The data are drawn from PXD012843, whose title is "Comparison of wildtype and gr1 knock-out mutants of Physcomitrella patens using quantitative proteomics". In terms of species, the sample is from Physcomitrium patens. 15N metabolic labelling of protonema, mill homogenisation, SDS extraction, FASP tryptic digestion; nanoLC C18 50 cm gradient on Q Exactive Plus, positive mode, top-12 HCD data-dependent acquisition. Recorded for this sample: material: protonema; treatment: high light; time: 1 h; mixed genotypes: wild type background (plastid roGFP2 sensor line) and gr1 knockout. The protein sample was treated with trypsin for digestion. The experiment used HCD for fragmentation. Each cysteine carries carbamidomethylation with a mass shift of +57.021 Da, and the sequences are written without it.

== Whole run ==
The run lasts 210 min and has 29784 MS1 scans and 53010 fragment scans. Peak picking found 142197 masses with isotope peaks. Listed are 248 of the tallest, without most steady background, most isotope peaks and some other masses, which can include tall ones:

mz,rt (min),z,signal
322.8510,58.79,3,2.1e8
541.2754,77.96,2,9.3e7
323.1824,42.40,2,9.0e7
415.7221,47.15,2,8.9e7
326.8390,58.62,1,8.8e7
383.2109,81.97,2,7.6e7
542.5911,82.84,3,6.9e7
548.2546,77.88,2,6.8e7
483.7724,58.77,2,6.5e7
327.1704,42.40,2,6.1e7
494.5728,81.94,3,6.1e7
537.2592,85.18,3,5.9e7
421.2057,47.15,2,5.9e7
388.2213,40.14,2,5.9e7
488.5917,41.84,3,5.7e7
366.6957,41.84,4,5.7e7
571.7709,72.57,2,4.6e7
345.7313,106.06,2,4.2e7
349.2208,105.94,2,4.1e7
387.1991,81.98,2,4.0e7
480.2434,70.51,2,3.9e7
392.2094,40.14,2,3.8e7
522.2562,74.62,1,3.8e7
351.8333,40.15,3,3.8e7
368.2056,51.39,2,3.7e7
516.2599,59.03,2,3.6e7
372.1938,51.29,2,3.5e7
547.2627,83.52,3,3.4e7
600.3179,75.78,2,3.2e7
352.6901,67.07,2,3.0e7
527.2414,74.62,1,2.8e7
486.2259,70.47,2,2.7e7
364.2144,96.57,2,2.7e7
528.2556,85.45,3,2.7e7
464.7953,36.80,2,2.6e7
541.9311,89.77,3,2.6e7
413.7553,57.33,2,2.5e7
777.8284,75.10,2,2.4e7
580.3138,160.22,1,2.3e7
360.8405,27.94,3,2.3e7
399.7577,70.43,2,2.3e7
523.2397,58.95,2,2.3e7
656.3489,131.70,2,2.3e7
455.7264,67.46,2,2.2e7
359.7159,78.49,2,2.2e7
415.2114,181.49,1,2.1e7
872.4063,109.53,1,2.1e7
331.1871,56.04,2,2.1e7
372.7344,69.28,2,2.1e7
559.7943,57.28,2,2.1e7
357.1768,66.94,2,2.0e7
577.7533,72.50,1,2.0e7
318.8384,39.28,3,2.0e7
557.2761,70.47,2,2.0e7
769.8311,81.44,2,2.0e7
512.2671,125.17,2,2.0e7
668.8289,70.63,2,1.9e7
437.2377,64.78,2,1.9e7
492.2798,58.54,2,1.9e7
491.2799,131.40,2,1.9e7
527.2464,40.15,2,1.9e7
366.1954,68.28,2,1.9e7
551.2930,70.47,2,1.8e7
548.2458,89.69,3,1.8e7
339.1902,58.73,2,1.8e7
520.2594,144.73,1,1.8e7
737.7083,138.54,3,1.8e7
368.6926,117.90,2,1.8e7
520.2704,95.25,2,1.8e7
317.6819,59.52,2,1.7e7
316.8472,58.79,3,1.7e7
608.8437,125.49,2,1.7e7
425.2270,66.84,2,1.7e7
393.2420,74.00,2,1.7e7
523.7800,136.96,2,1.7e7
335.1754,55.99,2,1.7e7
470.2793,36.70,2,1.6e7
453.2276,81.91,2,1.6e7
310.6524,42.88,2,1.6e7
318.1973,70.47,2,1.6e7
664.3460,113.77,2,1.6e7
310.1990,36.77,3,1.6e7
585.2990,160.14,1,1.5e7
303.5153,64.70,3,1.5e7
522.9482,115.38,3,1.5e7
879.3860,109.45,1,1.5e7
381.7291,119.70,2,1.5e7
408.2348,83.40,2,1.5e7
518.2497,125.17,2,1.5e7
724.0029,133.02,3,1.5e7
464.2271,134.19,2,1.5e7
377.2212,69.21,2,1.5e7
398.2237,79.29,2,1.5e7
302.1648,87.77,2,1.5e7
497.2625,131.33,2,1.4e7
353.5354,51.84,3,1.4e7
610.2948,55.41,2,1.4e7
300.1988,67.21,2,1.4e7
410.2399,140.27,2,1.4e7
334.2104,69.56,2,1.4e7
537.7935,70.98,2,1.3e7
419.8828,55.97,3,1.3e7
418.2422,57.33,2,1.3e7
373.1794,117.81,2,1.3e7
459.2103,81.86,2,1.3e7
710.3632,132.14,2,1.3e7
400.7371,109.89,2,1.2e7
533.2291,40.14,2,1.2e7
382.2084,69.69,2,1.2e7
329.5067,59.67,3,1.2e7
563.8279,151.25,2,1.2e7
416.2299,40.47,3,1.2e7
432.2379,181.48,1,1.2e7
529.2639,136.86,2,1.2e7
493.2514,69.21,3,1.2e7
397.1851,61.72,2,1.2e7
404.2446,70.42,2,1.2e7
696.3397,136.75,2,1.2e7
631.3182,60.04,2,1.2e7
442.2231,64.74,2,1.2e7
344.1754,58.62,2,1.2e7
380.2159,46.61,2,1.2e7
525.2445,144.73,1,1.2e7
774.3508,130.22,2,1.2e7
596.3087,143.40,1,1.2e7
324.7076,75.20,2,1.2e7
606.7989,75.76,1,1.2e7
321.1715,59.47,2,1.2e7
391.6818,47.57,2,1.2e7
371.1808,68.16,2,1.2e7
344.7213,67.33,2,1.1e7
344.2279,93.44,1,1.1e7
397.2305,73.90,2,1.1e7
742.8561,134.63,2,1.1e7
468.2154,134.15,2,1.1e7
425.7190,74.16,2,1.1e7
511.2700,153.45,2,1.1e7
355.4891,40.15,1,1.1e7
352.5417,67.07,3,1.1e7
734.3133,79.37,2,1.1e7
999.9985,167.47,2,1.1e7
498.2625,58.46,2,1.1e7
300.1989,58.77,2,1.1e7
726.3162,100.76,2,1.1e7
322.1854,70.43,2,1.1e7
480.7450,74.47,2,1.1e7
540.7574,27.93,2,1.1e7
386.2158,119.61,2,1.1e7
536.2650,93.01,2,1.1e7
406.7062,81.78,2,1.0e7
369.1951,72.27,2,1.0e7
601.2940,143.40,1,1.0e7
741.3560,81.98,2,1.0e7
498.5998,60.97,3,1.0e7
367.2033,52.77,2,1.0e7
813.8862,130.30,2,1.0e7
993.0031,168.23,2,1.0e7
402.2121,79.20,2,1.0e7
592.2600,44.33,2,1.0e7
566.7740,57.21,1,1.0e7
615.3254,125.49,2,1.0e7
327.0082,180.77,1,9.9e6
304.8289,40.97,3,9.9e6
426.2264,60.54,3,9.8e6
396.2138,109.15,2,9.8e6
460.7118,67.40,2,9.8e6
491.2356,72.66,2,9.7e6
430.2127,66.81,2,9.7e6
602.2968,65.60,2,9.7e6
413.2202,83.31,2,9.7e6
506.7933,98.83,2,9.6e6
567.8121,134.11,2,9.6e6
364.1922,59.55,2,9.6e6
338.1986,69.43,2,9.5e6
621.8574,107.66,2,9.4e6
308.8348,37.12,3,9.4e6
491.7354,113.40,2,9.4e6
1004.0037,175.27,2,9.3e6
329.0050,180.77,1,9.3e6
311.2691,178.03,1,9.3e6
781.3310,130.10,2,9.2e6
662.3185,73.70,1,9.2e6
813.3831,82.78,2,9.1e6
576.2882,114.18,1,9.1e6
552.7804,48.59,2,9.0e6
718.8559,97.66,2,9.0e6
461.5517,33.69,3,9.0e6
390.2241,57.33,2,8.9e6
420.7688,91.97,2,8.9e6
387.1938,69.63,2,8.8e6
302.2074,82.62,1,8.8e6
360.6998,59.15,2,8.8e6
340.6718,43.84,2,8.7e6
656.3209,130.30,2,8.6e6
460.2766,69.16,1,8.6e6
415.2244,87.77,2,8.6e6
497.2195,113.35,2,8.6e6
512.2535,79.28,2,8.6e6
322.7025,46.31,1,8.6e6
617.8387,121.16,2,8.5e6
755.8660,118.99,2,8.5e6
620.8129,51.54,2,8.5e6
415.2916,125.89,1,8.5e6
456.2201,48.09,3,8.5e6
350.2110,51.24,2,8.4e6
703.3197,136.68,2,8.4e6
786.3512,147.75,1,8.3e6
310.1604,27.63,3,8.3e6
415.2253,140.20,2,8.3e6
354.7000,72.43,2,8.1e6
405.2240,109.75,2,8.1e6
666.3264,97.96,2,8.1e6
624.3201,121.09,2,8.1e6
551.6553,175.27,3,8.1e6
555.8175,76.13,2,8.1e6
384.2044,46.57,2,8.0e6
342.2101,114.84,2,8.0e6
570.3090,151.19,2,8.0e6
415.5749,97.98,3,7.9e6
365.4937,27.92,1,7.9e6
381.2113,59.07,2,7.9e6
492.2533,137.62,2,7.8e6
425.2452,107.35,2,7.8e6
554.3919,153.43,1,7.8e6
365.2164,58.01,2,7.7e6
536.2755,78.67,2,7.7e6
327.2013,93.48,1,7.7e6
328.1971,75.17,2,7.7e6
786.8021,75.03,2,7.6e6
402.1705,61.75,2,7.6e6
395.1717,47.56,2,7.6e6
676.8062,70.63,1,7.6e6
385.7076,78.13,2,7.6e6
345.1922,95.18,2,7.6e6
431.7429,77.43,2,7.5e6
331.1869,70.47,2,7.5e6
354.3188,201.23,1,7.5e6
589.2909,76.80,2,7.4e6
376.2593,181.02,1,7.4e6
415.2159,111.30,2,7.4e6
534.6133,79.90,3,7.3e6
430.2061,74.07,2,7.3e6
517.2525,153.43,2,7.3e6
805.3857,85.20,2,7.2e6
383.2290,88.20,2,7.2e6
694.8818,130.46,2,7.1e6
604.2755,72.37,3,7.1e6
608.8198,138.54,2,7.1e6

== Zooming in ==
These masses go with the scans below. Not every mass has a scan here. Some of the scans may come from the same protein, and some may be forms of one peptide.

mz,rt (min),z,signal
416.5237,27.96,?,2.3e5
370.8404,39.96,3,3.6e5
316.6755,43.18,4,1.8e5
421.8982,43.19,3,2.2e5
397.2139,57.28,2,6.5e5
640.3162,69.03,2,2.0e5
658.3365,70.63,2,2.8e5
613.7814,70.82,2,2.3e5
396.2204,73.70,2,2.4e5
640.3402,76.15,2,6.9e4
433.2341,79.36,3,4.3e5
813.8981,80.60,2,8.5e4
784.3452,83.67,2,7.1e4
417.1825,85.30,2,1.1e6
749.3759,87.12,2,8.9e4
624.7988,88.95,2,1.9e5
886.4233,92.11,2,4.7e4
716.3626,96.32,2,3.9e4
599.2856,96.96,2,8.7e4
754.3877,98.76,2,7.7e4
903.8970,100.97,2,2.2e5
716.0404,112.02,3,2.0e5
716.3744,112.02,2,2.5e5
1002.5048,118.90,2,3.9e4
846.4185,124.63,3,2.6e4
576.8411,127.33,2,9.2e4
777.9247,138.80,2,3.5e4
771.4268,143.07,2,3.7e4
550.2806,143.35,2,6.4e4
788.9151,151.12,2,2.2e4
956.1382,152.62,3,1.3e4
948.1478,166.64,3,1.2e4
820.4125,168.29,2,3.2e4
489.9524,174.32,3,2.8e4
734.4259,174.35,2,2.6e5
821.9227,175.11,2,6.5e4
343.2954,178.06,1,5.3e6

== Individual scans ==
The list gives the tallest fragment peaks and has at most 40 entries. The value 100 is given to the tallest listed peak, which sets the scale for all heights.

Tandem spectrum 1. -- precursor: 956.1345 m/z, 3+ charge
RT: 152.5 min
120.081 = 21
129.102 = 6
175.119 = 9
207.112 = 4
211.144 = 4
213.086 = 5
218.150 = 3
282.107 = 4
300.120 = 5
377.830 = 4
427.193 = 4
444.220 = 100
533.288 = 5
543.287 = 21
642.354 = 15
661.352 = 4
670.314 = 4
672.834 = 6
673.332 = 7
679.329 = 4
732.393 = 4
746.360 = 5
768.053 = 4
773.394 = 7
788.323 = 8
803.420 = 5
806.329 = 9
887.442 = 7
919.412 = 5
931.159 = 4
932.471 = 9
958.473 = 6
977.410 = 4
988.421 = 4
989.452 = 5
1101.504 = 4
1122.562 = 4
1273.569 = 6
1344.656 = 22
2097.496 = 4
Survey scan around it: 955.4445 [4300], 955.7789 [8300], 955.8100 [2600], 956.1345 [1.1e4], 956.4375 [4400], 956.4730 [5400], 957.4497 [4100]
Hits:
#1 KPIAVEDDANSFSFPDSIEAAQESVAK via the M+1 peak	85%
#2 another sequence or form	15%
Marked peaks:
m/z 218.150: y2
m/z 533.288: y5
m/z 661.352: y6
m/z 732.393: y7
m/z 803.420: y8
m/z 932.471: y9
m/z 1344.656: y13
m/z 672.834: y13++
m/z 746.360: y14++
m/z 129.102: y1-H2O
m/z 1122.562: b11-H2O
m/z 679.329: b13-NH3++
m/z 958.473: b18-H2O++
m/z 282.107: int PDS-H2O
m/z 300.120: int PDS
m/z 120.081: immonium F
m/z 673.332: y13++ isotope

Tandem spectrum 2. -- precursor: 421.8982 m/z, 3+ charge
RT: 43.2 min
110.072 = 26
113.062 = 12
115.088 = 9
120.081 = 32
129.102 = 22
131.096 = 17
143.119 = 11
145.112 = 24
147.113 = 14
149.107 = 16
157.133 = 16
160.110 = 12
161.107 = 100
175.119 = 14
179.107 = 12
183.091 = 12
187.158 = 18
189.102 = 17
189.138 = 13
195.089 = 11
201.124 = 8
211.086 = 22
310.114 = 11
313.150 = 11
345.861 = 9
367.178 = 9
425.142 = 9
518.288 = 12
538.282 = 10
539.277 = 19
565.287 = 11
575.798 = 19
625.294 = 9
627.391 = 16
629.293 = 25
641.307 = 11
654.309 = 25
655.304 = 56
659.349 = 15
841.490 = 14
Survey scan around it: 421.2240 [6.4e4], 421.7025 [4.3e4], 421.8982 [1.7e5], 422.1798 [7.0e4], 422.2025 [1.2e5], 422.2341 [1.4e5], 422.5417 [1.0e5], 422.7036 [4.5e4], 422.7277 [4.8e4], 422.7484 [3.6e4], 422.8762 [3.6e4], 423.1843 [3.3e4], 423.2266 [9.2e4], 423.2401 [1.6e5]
Hits:
#1 LDGHDVGGRPLK	90%
Marked peaks:
m/z 147.113: y1
m/z 627.391: y6
m/z 841.490: y8
m/z 518.288: y10++
m/z 345.861: y10+++
m/z 575.798: y11++
m/z 129.102: y1-H2O
m/z 201.124: a2
m/z 110.072: immonium H

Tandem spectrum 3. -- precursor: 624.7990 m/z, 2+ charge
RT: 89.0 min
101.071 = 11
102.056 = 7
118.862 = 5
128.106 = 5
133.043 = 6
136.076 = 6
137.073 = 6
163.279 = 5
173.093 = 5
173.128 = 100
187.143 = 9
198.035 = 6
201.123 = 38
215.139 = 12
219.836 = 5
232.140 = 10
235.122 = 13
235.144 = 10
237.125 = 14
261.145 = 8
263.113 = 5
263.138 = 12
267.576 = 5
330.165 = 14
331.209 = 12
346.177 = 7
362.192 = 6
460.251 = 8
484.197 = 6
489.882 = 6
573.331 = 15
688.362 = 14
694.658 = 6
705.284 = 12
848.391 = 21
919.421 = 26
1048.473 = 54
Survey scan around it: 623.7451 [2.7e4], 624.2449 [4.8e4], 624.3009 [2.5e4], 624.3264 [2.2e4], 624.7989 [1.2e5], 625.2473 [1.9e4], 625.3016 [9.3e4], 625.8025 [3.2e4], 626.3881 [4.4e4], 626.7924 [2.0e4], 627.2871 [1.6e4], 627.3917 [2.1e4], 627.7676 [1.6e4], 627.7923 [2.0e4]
Hits:
#1 TVEACDLEVGR	99%
Marked peaks:
m/z 232.140: y2
m/z 331.209: y3
m/z 460.251: y4
m/z 573.331: y5
m/z 688.362: y6
m/z 848.391: y7
m/z 919.421: y8
m/z 1048.473: y9
m/z 201.123: b2
m/z 330.165: b3
m/z 173.128: a2
m/z 102.056: immonium E
m/z 133.043: immonium C(cam)

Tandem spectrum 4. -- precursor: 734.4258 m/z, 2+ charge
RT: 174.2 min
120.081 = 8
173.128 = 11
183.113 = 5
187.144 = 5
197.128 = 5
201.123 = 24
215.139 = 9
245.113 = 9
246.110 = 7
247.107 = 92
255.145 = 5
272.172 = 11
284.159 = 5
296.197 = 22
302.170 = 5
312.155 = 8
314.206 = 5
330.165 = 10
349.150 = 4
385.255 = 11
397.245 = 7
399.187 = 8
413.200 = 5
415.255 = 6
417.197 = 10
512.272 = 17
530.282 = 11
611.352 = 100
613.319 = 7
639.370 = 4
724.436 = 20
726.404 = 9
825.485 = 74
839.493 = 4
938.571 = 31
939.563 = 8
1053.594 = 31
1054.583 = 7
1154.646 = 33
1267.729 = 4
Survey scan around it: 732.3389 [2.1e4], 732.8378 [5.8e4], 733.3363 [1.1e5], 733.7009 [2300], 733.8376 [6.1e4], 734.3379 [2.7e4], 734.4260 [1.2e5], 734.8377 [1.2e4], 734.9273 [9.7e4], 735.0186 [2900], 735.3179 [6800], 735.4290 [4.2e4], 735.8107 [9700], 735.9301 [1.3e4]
Hits:
#1 LSLTDITIPELPR	99%
Marked peaks:
m/z 272.172: y2
m/z 385.255: y3
m/z 611.352: y5
m/z 724.436: y6
m/z 825.485: y7
m/z 938.571: y8
m/z 1053.594: y9
m/z 1154.646: y10
m/z 1267.729: y11
m/z 201.123: b2
m/z 314.206: b3
m/z 415.255: b4
m/z 530.282: b5
m/z 255.145: y2-NH3
m/z 183.113: b2-H2O
m/z 296.197: b3-H2O
m/z 397.245: b4-H2O
m/z 512.272: b5-H2O
m/z 726.404: b7-H2O
m/z 839.493: b8-H2O
m/z 173.128: a2
m/z 187.144: int LT-CO
m/z 197.128: int LT-H2O
m/z 215.139: int LT
m/z 284.159: int SLT-H2O
m/z 302.170: int SLT
m/z 312.155: int LTD-H2O
m/z 330.165: int LTD
m/z 417.197: int SLTD

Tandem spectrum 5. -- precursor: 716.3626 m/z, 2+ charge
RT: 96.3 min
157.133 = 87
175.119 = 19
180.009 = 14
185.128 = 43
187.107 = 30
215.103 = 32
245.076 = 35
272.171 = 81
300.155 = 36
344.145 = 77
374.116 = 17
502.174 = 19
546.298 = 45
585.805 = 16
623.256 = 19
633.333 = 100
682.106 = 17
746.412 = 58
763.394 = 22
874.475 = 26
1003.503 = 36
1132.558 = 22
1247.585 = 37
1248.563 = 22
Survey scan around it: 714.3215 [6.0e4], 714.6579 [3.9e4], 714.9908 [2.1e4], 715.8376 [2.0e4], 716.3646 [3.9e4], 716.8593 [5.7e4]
Hits:
#1 AIDEEQLSGGSGLR	90%
Marked peaks:
m/z 175.119: y1
m/z 546.298: y6
m/z 633.333: y7
m/z 746.412: y8
m/z 874.475: y9
m/z 1132.558: y11
m/z 1247.585: y12
m/z 185.128: b2
m/z 300.155: b3
m/z 157.133: a2
m/z 245.076: int DE
m/z 374.116: int DEE
m/z 502.174: int DEEQ

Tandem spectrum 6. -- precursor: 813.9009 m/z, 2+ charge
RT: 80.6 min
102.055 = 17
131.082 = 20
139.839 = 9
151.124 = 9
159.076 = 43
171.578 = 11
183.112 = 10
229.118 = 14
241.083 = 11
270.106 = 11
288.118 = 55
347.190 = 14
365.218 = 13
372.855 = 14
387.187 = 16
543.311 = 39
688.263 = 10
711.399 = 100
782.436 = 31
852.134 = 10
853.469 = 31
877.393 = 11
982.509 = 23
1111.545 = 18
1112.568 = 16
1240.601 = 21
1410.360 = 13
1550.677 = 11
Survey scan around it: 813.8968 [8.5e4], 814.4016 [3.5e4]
Hits:
#1 SAEVEEEAAPAPVAEK	99%
Marked peaks:
m/z 347.190: y3
m/z 543.311: y5
m/z 711.399: y7
m/z 782.436: y8
m/z 853.469: y9
m/z 982.509: y10
m/z 1111.545: y11
m/z 1240.601: y12
m/z 159.076: b2
m/z 288.118: b3
m/z 387.187: b4
m/z 270.106: b3-H2O
m/z 131.082: a2
m/z 229.118: int EV
m/z 365.218: int PAPV
m/z 102.055: immonium E

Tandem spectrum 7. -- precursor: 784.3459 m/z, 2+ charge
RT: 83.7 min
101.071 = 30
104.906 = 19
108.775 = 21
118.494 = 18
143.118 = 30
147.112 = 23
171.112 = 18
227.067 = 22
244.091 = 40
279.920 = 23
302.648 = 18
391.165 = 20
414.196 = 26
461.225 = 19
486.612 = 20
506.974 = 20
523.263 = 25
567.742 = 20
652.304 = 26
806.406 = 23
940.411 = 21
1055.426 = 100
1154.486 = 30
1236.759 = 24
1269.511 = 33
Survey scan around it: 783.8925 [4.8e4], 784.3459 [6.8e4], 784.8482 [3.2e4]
Hits:
#1 GLQDVDCQEAYNR	99%
Marked peaks:
m/z 523.263: y4
m/z 652.304: y5
m/z 1055.426: y8
m/z 1154.486: y9
m/z 1269.511: y10
m/z 171.112: b2
m/z 414.196: b4
m/z 143.118: a2
m/z 244.091: int QD
m/z 101.071: immonium Q

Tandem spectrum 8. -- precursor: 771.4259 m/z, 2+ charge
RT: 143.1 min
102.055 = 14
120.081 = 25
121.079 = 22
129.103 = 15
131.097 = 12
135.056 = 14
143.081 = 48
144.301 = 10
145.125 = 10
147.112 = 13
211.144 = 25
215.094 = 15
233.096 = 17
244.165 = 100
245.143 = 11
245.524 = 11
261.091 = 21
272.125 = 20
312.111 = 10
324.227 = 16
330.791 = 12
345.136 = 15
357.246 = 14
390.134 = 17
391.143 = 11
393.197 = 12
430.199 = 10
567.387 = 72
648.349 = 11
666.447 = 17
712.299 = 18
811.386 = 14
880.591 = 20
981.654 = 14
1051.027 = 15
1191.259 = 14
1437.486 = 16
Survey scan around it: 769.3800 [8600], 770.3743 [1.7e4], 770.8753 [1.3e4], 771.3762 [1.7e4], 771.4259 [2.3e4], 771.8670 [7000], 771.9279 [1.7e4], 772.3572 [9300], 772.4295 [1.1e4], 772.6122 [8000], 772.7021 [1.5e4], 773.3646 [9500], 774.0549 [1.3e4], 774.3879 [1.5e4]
Hits:
#1 AAESDSTTLVPLIPK	99%
Marked peaks:
m/z 147.112: y1
m/z 244.165: y2
m/z 357.246: y3
m/z 567.387: y5
m/z 666.447: y6
m/z 880.591: y8
m/z 981.654: y9
m/z 143.081: b2
m/z 272.125: b3
m/z 129.103: y1-H2O
m/z 211.144: int PL
m/z 324.227: int PLI
m/z 391.143: int SDST
m/z 102.055: immonium E

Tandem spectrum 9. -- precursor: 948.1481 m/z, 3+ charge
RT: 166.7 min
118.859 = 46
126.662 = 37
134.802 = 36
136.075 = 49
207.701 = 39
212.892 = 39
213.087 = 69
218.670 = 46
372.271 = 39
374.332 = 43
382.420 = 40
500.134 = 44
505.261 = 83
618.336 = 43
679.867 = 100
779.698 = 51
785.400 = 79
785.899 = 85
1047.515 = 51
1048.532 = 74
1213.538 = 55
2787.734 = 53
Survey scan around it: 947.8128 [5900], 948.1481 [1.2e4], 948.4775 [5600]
Hits:
#1 AGGFQEPGLDTVVPDPTISVNELPSSSK via the M+1 peak	60%
#2 another sequence or form	40%
Marked peaks:
m/z 505.261: y5
m/z 618.336: y6
m/z 1047.515: y10
m/z 679.867: y13++
m/z 785.899: y15++

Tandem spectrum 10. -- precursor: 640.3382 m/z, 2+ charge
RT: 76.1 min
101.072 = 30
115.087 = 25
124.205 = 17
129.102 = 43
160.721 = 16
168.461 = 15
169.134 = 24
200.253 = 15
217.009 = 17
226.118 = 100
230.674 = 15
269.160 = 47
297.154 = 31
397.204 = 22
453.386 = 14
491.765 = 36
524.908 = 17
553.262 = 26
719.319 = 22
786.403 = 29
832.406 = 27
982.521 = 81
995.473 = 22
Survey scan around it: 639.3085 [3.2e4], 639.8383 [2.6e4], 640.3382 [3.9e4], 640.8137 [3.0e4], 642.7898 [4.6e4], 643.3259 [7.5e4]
Hits:
#1 AGPAPVAEVENPK via the M+1 peak	70%
#2 another sequence or form	30%
Marked peaks:
m/z 786.403: y7
m/z 982.521: y9
m/z 491.765: y9++
m/z 226.118: b3
m/z 297.154: b4
m/z 129.102: y1-H2O
m/z 101.072: a2
m/z 269.160: a4

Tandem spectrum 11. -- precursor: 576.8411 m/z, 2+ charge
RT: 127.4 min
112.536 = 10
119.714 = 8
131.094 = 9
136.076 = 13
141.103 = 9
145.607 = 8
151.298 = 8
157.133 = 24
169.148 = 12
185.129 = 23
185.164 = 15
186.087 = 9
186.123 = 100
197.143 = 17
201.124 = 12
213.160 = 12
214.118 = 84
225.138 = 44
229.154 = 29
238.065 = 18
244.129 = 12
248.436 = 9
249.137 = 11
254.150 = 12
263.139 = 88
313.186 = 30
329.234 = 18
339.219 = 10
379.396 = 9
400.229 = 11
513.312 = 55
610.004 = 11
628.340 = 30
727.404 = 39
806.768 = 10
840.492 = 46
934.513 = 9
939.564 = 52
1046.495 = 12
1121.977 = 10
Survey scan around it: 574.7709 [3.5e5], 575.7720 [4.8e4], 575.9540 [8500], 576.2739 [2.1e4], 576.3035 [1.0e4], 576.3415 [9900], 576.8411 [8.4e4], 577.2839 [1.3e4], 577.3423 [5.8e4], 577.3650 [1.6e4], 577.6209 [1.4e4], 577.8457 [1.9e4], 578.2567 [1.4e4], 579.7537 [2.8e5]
Hits:
#1 NVVLVDIRPQ	99%
Marked peaks:
m/z 244.129: y2
m/z 400.229: y3
m/z 513.312: y4
m/z 628.340: y5
m/z 727.404: y6
m/z 840.492: y7
m/z 939.564: y8
m/z 214.118: b2
m/z 313.186: b3
m/z 186.123: a2
m/z 185.164: int VL-CO
m/z 213.160: int VL

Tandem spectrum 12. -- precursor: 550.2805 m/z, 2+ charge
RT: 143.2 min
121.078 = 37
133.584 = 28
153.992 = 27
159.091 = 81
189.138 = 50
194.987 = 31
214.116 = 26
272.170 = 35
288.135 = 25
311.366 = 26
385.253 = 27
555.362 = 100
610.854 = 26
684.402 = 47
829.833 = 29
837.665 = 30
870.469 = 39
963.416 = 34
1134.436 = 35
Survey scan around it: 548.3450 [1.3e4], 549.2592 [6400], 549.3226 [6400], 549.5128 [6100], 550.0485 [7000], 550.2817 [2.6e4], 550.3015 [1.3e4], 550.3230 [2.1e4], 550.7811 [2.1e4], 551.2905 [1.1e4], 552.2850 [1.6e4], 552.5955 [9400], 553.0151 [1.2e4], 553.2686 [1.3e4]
Hits:
#1 DNWEGILPR	99%
Marked peaks:
m/z 272.170: y2
m/z 385.253: y3
m/z 555.362: y5
m/z 684.402: y6
m/z 870.469: y7
m/z 159.091: immonium W

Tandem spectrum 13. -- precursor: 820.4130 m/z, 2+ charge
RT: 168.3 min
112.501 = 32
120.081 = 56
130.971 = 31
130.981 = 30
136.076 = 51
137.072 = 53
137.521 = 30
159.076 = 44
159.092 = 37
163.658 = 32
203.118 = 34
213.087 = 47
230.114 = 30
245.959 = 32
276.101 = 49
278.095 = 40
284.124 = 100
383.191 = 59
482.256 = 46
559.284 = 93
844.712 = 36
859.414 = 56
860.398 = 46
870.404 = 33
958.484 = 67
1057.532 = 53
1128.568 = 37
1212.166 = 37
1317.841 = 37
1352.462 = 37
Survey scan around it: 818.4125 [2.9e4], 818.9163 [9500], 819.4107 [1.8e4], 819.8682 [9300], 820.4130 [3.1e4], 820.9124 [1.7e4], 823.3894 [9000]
Hits:
#1 EGLPDAVVWNPWEK	90%
Marked peaks:
m/z 559.284: y4
m/z 859.414: y6
m/z 958.484: y7
m/z 1057.532: y8
m/z 1128.568: y9
m/z 159.076: a2
m/z 284.124: int PDA
m/z 383.191: int GLPD
m/z 482.256: int PDAVV
m/z 159.092: immonium W

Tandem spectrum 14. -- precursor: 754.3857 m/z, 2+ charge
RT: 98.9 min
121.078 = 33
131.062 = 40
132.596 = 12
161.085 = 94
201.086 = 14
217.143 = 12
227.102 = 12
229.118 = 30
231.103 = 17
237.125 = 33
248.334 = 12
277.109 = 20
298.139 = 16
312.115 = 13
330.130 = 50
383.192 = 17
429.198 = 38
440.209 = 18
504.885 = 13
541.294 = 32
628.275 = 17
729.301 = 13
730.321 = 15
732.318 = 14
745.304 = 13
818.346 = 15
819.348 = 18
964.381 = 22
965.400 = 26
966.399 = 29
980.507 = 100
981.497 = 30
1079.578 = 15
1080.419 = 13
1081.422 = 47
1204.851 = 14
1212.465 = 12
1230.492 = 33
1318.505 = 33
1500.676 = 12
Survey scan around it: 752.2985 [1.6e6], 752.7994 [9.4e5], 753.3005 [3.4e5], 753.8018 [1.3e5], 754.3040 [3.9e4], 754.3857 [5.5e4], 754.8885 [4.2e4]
Hits:
#1 EAEVVPEAAAPEAPK	90%
Marked peaks:
m/z 541.294: y5
m/z 980.507: y10
m/z 1079.578: y11
m/z 201.086: b2
m/z 330.130: b3
m/z 429.198: b4
m/z 312.115: b3-H2O
m/z 298.139: int PEA

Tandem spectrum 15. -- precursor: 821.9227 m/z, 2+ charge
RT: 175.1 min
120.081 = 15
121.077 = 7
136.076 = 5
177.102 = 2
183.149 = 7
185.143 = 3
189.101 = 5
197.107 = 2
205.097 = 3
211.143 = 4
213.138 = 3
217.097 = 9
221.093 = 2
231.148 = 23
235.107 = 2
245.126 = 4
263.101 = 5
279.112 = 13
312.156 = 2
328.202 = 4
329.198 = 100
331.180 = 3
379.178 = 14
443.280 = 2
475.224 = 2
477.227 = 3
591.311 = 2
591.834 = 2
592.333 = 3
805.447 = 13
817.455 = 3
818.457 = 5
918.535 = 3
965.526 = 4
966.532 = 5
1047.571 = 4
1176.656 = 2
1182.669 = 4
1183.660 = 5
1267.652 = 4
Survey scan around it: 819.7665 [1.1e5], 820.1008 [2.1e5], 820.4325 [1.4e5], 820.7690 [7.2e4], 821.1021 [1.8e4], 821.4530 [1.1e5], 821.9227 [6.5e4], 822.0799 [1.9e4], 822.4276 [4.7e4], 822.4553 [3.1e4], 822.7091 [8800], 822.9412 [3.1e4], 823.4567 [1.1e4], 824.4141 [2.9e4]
Hits:
#1 FDLGYEIPVDYLAK	90%
Marked peaks:
m/z 805.447: y7
m/z 918.535: y8
m/z 1047.571: y9
m/z 1267.652: y11
m/z 263.101: b2
m/z 591.311: y5-H2O
m/z 235.107: a2
m/z 120.081: immonium F
m/z 136.076: immonium Y

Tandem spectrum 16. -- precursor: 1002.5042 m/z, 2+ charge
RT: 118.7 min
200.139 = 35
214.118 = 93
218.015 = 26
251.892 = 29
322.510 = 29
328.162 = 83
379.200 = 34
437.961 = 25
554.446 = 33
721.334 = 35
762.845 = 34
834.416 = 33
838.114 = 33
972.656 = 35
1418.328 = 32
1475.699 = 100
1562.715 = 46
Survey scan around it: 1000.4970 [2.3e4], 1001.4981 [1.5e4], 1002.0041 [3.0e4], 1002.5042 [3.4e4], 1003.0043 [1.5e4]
Hits:
#1 VNNLSPEVQSTLSETEQK via the M+1 peak	90%
Marked peaks:
m/z 721.334: y6
m/z 834.416: y7
m/z 214.118: b2
m/z 328.162: b3

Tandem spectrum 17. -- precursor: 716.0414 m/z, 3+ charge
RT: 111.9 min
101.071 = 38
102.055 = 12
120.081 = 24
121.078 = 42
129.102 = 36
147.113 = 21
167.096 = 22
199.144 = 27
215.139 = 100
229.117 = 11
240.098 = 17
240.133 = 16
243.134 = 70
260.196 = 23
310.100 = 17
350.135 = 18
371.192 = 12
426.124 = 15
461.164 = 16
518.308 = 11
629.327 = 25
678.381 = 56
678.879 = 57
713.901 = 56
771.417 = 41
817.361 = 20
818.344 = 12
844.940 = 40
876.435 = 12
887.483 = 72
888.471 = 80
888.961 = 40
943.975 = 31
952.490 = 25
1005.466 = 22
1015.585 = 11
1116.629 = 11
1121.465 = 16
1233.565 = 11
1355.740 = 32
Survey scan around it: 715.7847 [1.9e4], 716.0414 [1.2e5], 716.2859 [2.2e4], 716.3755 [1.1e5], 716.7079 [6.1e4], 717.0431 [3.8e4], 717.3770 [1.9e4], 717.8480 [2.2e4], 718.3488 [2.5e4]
Hits:
#1 LEQSFDAPAATKPSNSELLK	99%
Marked peaks:
m/z 147.113: y1
m/z 260.196: y2
m/z 887.483: y8
m/z 1015.585: y9
m/z 1116.629: y10
m/z 1355.740: y13
m/z 678.381: y13++
m/z 713.901: y14++
m/z 771.417: y15++
m/z 844.940: y16++
m/z 888.471: y17++
m/z 952.490: y18++
m/z 243.134: b2
m/z 371.192: b3
m/z 943.975: b18++
m/z 129.102: y1-H2O
m/z 215.139: a2
m/z 240.133: int APA
m/z 350.135: int SFD
m/z 101.071: immonium Q
m/z 102.055: immonium E
m/z 120.081: immonium F
m/z 678.879: y13++ isotope

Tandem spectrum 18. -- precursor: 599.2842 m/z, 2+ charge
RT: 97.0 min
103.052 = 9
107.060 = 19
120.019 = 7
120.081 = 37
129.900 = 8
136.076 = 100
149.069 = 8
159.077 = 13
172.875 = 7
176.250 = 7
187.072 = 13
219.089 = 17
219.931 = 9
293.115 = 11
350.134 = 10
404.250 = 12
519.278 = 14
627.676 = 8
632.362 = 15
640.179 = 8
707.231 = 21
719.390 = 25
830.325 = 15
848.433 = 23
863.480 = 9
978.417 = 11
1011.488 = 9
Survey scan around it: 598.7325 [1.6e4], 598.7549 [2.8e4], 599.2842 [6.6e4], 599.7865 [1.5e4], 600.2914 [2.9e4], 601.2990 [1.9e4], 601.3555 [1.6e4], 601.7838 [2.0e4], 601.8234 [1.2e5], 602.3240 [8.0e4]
Hits:
#1 DAYESLN[+0.9840]GSIK	99%
Marked peaks:
m/z 404.250: y4
m/z 519.278: y5
m/z 632.362: y6
m/z 719.390: y7
m/z 848.433: y8
m/z 1011.488: y9
m/z 187.072: b2
m/z 350.134: b3
m/z 159.077: a2
m/z 293.115: int YE
m/z 136.076: immonium Y

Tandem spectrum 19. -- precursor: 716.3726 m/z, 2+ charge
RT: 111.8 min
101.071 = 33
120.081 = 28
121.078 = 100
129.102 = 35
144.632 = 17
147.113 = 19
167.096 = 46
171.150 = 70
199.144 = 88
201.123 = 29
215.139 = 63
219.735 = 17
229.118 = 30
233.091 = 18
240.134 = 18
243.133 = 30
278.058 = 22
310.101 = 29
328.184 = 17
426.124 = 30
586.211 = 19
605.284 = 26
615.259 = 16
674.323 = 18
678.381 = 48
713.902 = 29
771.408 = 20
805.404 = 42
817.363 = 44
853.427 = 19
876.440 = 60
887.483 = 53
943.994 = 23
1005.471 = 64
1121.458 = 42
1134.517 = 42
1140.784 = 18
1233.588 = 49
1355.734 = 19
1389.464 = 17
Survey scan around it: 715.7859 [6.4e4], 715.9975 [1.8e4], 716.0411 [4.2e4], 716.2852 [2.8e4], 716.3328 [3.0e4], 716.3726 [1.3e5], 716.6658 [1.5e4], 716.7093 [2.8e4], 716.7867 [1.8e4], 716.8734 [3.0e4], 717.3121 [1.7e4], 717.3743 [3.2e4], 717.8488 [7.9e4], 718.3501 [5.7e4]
Hits:
#1 VVVEEASLDVESR	99%
Marked peaks:
m/z 605.284: y5
m/z 805.404: y7
m/z 876.440: y8
m/z 1005.471: y9
m/z 1134.517: y10
m/z 1233.588: y11
m/z 199.144: b2
m/z 171.150: a2
m/z 328.184: int VVE

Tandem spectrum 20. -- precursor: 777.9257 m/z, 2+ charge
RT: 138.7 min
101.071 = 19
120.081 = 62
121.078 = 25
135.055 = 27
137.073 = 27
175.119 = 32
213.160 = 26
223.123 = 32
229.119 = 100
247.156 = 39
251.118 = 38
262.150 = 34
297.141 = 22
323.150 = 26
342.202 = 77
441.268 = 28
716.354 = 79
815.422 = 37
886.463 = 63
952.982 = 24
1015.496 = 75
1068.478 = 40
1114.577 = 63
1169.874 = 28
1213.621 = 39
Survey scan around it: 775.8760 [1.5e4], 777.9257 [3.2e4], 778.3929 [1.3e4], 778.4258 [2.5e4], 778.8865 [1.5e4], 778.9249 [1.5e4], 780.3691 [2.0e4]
Hits:
#1 EVIVVEAVPEVESR	99%
Marked peaks:
m/z 175.119: y1
m/z 262.150: y2
m/z 716.354: y6
m/z 815.422: y7
m/z 886.463: y8
m/z 1015.496: y9
m/z 1114.577: y10
m/z 1213.621: y11
m/z 229.119: b2
m/z 342.202: b3
m/z 441.268: b4
m/z 213.160: int VI

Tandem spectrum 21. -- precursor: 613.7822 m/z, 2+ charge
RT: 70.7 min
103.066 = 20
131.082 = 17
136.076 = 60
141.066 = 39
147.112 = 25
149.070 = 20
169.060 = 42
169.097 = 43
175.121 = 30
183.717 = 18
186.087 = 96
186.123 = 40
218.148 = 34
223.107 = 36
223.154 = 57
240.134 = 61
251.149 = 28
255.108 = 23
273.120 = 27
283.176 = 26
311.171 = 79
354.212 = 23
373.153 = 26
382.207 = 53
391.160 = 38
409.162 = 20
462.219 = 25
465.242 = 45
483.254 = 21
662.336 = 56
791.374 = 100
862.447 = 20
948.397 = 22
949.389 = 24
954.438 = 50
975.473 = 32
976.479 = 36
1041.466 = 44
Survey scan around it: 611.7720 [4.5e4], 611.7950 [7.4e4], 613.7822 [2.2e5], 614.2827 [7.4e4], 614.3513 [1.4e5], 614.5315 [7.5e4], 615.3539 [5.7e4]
Hits:
#1 ANSYESLEDAK	99%
Marked peaks:
m/z 147.112: y1
m/z 218.148: y2
m/z 462.219: y4
m/z 662.336: y6
m/z 791.374: y7
m/z 954.438: y8
m/z 1041.466: y9
m/z 186.087: b2
m/z 273.120: b3
m/z 169.060: b2-NH3
m/z 255.108: b3-H2O
m/z 136.076: immonium Y

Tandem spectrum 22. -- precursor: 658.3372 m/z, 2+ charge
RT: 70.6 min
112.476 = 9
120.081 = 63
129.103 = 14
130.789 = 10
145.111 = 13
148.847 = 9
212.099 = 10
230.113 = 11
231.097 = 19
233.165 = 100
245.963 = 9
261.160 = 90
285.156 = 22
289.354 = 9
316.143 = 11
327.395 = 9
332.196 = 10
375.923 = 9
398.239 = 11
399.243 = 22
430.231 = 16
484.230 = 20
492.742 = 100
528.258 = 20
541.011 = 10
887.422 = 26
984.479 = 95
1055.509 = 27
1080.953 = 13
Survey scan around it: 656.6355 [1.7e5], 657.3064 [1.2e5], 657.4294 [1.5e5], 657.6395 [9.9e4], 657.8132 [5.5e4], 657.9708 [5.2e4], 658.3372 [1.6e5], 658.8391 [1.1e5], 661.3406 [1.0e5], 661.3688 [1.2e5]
Hits:
#1 FLAPNNTQGPEK	90%
Marked peaks:
m/z 430.231: y4
m/z 887.422: y8
m/z 984.479: y9
m/z 492.742: y9++
m/z 1055.509: y10
m/z 528.258: y10++
m/z 261.160: b2
m/z 332.196: b3
m/z 129.103: y1-H2O
m/z 484.230: y9-NH3++
m/z 233.165: a2
m/z 230.113: int TQ
m/z 120.081: immonium F

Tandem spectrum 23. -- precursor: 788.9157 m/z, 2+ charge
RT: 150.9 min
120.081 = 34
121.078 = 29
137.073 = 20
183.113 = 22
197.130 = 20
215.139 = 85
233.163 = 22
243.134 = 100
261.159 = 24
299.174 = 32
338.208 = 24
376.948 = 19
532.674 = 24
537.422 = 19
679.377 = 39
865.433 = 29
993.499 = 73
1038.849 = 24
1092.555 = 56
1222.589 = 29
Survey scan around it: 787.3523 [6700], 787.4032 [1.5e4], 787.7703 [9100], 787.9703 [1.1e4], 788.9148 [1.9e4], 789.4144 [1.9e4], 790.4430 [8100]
Hits:
#1 EILEVQADVEYLR	90%
Marked peaks:
m/z 679.377: y5
m/z 865.433: y7
m/z 993.499: y8
m/z 243.134: b2
m/z 338.208: b3-H2O
m/z 215.139: a2

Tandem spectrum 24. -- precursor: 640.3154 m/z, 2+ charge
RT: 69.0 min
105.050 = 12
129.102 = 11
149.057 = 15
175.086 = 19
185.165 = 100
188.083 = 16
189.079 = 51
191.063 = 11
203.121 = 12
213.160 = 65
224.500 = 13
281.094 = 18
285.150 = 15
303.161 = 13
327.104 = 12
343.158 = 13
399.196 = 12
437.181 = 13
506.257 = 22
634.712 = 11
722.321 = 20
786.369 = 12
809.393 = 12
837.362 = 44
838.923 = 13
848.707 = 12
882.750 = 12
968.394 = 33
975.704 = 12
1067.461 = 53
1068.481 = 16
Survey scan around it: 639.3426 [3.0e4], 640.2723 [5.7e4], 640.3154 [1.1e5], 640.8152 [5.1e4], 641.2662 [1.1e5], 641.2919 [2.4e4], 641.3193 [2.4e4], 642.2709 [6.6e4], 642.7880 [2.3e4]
Hits:
#1 VIVMDTDGSQSK	90%
Marked peaks:
m/z 506.257: y5
m/z 722.321: y7
m/z 837.362: y8
m/z 968.394: y9
m/z 1067.461: y10
m/z 213.160: b2
m/z 129.102: y1-H2O
m/z 185.165: a2

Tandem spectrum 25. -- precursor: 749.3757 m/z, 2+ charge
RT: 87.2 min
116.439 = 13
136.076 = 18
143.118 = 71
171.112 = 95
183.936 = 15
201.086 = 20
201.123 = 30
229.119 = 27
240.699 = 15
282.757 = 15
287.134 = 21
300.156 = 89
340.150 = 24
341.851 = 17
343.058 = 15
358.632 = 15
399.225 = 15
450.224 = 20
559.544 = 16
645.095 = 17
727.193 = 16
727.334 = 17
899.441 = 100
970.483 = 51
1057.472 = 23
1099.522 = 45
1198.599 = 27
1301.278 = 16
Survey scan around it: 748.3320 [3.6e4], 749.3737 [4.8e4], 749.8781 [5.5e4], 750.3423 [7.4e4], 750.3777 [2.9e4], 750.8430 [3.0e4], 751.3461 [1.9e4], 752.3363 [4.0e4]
Hits:
#1 AVEVEAPEAEASAPK	90%
Marked peaks:
m/z 899.441: y9
m/z 450.224: y9++
m/z 970.483: y10
m/z 1099.522: y11
m/z 1198.599: y12
m/z 171.112: b2
m/z 300.156: b3
m/z 399.225: b4
m/z 143.118: a2
m/z 201.086: int EA
m/z 201.123: int VE-CO
m/z 229.119: int VE

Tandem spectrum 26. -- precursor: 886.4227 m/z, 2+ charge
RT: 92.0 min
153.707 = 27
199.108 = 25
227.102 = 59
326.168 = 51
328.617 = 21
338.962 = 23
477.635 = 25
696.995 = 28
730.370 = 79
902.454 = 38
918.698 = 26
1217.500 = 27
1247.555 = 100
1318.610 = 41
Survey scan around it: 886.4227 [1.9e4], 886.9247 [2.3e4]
Hits:
#1 GAPEVASEEATPEVETR	90%
Marked peaks:
m/z 730.370: y6
m/z 902.454: y8
m/z 1247.555: y11
m/z 1318.610: y12
m/z 199.108: int TP
m/z 227.102: int PE

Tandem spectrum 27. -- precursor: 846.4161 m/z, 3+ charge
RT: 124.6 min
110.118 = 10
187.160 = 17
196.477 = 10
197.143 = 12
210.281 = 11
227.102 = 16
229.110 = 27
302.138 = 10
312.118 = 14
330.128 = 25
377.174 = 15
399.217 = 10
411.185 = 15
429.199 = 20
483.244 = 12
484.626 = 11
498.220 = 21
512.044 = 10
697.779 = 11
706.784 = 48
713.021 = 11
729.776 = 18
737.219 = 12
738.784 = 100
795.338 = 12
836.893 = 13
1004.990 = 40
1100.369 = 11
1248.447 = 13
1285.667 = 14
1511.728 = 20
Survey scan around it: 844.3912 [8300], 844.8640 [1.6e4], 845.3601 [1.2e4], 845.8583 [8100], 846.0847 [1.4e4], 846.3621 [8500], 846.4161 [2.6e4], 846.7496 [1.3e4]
Hits:
#1 EAEVVPEAAEPEAPEAAVDEEVKK via the M+1 peak	60%
#2 another sequence or form	40%
Marked peaks:
m/z 1285.667: y12
m/z 1004.990: y19++
m/z 330.128: b3
m/z 429.199: b4
m/z 312.118: b3-H2O
m/z 411.185: b4-H2O
m/z 302.138: a3
m/z 498.220: int PEAAE

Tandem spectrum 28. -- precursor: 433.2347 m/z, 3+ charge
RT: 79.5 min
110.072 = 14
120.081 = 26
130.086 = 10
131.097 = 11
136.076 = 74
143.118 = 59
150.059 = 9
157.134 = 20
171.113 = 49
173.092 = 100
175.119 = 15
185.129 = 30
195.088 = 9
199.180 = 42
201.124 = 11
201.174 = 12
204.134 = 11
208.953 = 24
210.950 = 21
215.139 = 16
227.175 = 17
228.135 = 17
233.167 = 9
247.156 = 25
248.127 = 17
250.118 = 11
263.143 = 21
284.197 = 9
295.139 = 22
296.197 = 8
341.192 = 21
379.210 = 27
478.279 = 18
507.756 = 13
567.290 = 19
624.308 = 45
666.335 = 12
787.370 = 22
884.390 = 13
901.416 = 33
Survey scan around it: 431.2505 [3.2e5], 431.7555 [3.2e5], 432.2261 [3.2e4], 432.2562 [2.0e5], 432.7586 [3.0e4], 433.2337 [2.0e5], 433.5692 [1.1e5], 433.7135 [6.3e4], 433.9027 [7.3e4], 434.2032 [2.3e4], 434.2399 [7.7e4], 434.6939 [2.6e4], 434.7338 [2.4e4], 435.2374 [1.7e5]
Hits:
#1 VALINYGPEHGK	99%
Marked peaks:
m/z 204.134: y2
m/z 341.192: y3
m/z 567.290: y5
m/z 624.308: y6
m/z 787.370: y7
m/z 901.416: y8
m/z 507.756: y9++
m/z 171.113: b2
m/z 284.197: b3
m/z 130.086: y1-NH3
m/z 884.390: y8-NH3
m/z 143.118: a2
m/z 157.134: int AL-CO
m/z 185.129: int AL
m/z 195.088: int HG
m/z 199.180: int LI-CO
m/z 227.175: int LI
m/z 228.135: int IN
m/z 110.072: immonium H
m/z 136.076: immonium Y

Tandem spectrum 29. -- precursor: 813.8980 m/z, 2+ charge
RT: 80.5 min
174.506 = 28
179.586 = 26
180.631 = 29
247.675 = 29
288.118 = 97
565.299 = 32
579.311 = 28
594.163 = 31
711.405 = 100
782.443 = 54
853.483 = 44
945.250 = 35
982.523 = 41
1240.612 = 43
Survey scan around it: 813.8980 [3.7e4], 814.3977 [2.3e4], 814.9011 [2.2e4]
Same precursor as scan 6 and at about the same time. Recurring here: that scan's b3, y7, y8, y9, y10 and y12.
Hits:
#1 SAEVEEEAAPAPVAEK	90%
Marked peaks:
m/z 711.405: y7
m/z 782.443: y8
m/z 853.483: y9
m/z 982.523: y10
m/z 1240.612: y12
m/z 288.118: b3
m/z 565.299: int PAPVAE

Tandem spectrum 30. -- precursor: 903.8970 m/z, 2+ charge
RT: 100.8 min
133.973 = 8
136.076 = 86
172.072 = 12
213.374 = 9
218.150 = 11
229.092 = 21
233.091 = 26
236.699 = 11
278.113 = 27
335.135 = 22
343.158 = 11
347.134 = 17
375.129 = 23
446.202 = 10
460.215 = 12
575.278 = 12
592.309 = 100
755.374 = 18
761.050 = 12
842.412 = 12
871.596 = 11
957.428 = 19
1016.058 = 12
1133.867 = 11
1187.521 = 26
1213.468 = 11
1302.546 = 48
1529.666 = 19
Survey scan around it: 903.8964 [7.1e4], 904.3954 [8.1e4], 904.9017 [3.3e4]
Hits:
#1 YNGGIDTEDSYPYNAK	99%
Marked peaks:
m/z 218.150: y2
m/z 592.309: y5
m/z 755.374: y6
m/z 842.412: y7
m/z 957.428: y8
m/z 1187.521: y10
m/z 1302.546: y11
m/z 1529.666: y14
m/z 278.113: b2
m/z 335.135: b3
m/z 575.278: y5-NH3
m/z 375.129: b4-NH3
m/z 172.072: int NG
m/z 229.092: int NGG
m/z 446.202: int PYNA
m/z 136.076: immonium Y

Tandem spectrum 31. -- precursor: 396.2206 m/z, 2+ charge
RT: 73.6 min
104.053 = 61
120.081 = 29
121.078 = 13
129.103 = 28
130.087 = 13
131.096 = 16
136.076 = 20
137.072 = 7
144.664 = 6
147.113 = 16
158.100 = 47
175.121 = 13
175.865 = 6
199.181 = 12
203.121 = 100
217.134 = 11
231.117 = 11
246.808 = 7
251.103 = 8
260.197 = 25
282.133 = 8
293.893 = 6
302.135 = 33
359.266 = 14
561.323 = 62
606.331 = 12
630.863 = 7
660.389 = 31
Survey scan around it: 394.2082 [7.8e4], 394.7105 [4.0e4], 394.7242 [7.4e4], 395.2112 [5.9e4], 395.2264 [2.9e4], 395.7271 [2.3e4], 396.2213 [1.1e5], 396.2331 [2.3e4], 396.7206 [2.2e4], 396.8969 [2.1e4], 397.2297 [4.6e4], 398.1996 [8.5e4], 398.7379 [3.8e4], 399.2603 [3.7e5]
Hits:
#1 MVSDVLK	99%
Marked peaks:
m/z 147.113: y1
m/z 260.197: y2
m/z 359.266: y3
m/z 561.323: y5
m/z 660.389: y6
m/z 231.117: b2
m/z 129.103: y1-H2O
m/z 130.087: y1-NH3
m/z 203.121: a2
m/z 302.135: int VSD
m/z 104.053: immonium M

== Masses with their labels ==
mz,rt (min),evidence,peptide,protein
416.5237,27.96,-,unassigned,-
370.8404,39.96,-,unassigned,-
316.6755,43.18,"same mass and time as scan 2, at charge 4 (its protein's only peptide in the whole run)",LDGHDVGGRPLK,RRM domain-containing protein (A0A2K1JQ71) (rests on one peptide)
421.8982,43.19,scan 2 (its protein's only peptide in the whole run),LDGHDVGGRPLK,RRM domain-containing protein (A0A2K1JQ71) (rests on one peptide)
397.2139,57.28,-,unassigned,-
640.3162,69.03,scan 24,VIVMDTDGSQSK,Rhodanese domain-containing protein (A0A7I4DPW0)
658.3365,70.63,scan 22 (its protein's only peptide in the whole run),FLAPNNTQGPEK,ndhC (rests on one peptide)
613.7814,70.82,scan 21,ANSYESLEDAK,Rhodanese domain-containing protein (A0A7I4DPW0)
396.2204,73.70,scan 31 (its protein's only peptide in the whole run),MVSDVLK,FAS1 domain-containing protein (A0A2K1KNS3) (rests on one peptide)
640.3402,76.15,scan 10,AGPAPVAEVENPK via the M+1 peak (uncertain),"Uncharacterized protein (A0A2K1IR35), if the peptide is right"
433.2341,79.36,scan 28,VALINYGPEHGK,Large ribosomal subunit protein eL14 domain-containing protein (A0A7I3ZE60)
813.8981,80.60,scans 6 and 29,SAEVEEEAAPAPVAEK,Uncharacterized protein (A0A2K1IR35)
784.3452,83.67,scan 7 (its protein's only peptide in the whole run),GLQDVDCQEAYNR,Rhodanese domain-containing protein (A0A2K1KIA3) (rests on one peptide)
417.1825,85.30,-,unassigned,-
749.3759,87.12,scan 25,AVEVEAPEAEASAPK,Uncharacterized protein (A0A2K1IR35)
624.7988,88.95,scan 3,TVEACDLEVGR,GH3-1
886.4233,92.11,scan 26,GAPEVASEEATPEVETR,Uncharacterized protein (A0A2K1IR35)
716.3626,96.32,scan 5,AIDEEQLSGGSGLR,Uncharacterized protein (A0A2K1IR35)
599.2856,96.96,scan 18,DAYESLN[+0.9840]GSIK,Rhodanese domain-containing protein (A0A7I4DPW0)
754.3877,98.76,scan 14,EAEVVPEAAAPEAPK,Uncharacterized protein (A0A2K1IR35)
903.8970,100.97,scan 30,YNGGIDTEDSYPYNAK,Cysteine protease (A0A2K1K255)
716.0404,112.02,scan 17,LEQSFDAPAATKPSNSELLK,GH3-1
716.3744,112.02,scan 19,VVVEEASLDVESR,Uncharacterized protein (A0A2K1IR35)
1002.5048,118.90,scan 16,VNNLSPEVQSTLSETEQK via the M+1 peak,Rhodanese domain-containing protein (A0A7I4DPW0)
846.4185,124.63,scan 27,EAEVVPEAAEPEAPEAAVDEEVKK via the M+1 peak (uncertain),"Uncharacterized protein (A0A2K1IR35), if the peptide is right"
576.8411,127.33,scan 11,NVVLVDIRPQ,Rhodanese domain-containing protein (A0A7I4DPW0)
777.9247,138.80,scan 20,EVIVVEAVPEVESR,Uncharacterized protein (A0A2K1IR35)
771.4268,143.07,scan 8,AAESDSTTLVPLIPK,Uncharacterized protein (A0A2K1IR35)
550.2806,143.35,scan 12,DNWEGILPR,GH3-1
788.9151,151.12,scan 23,EILEVQADVEYLR,GH3-1
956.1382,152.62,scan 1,KPIAVEDDANSFSFPDSIEAAQESVAK via the M+1 peak,Rhodanese domain-containing protein (A0A7I4DPW0)
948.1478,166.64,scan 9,AGGFQEPGLDTVVPDPTISVNELPSSSK via the M+1 peak (uncertain),"Uncharacterized protein (A0A2K1IR35), if the peptide is right"
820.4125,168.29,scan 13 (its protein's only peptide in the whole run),EGLPDAVVWNPWEK,glucose-6-phosphate 1-epimerase (A9RR40) (rests on one peptide)
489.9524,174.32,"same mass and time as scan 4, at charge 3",LSLTDITIPELPR,Large ribosomal subunit protein eL14 domain-containing protein (A0A7I3ZE60)
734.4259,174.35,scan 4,LSLTDITIPELPR,Large ribosomal subunit protein eL14 domain-containing protein (A0A7I3ZE60)
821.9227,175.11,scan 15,FDLGYEIPVDYLAK,Proteasome subunit alpha type (A9SPF1)
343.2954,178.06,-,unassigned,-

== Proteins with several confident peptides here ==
- Scans 1, 11, 16, 18, 21 and 24: 6 peptides of Rhodanese domain-containing protein (LOC112282921, A0A7I4DPW0). These scans cover residues 225-251, 273-283, 363-380, 457-466, 528-539 and 637-647 of its 765 residues.
- Scans 3, 12, 17 and 23: 4 peptides of GH3-like protein (GH3-1, Q70ZZ8). These scans cover residues 17-36, 82-94, 330-338 and 427-437 of its 636 residues.
- Scans 4 and 28: 2 peptides of Large ribosomal subunit protein eL14 domain-containing protein (LOC112273672, A0A7I3ZE60). These scans cover residues 67-78 and 108-120 of its 189 residues.
- Scans 5, 6, 8, 14, 19, 20, 25, 26 and 29: 8 peptides of Uncharacterized protein (LOC112274277, A0A2K1IR35). These scans cover residues 49-63, 254-267, 578-592, 1407-1423, 1573-1587, 2095-2110, 3256-3269 and 3372-3384 of its 3761 residues. Scans 9, 10 and 27 may belong here too.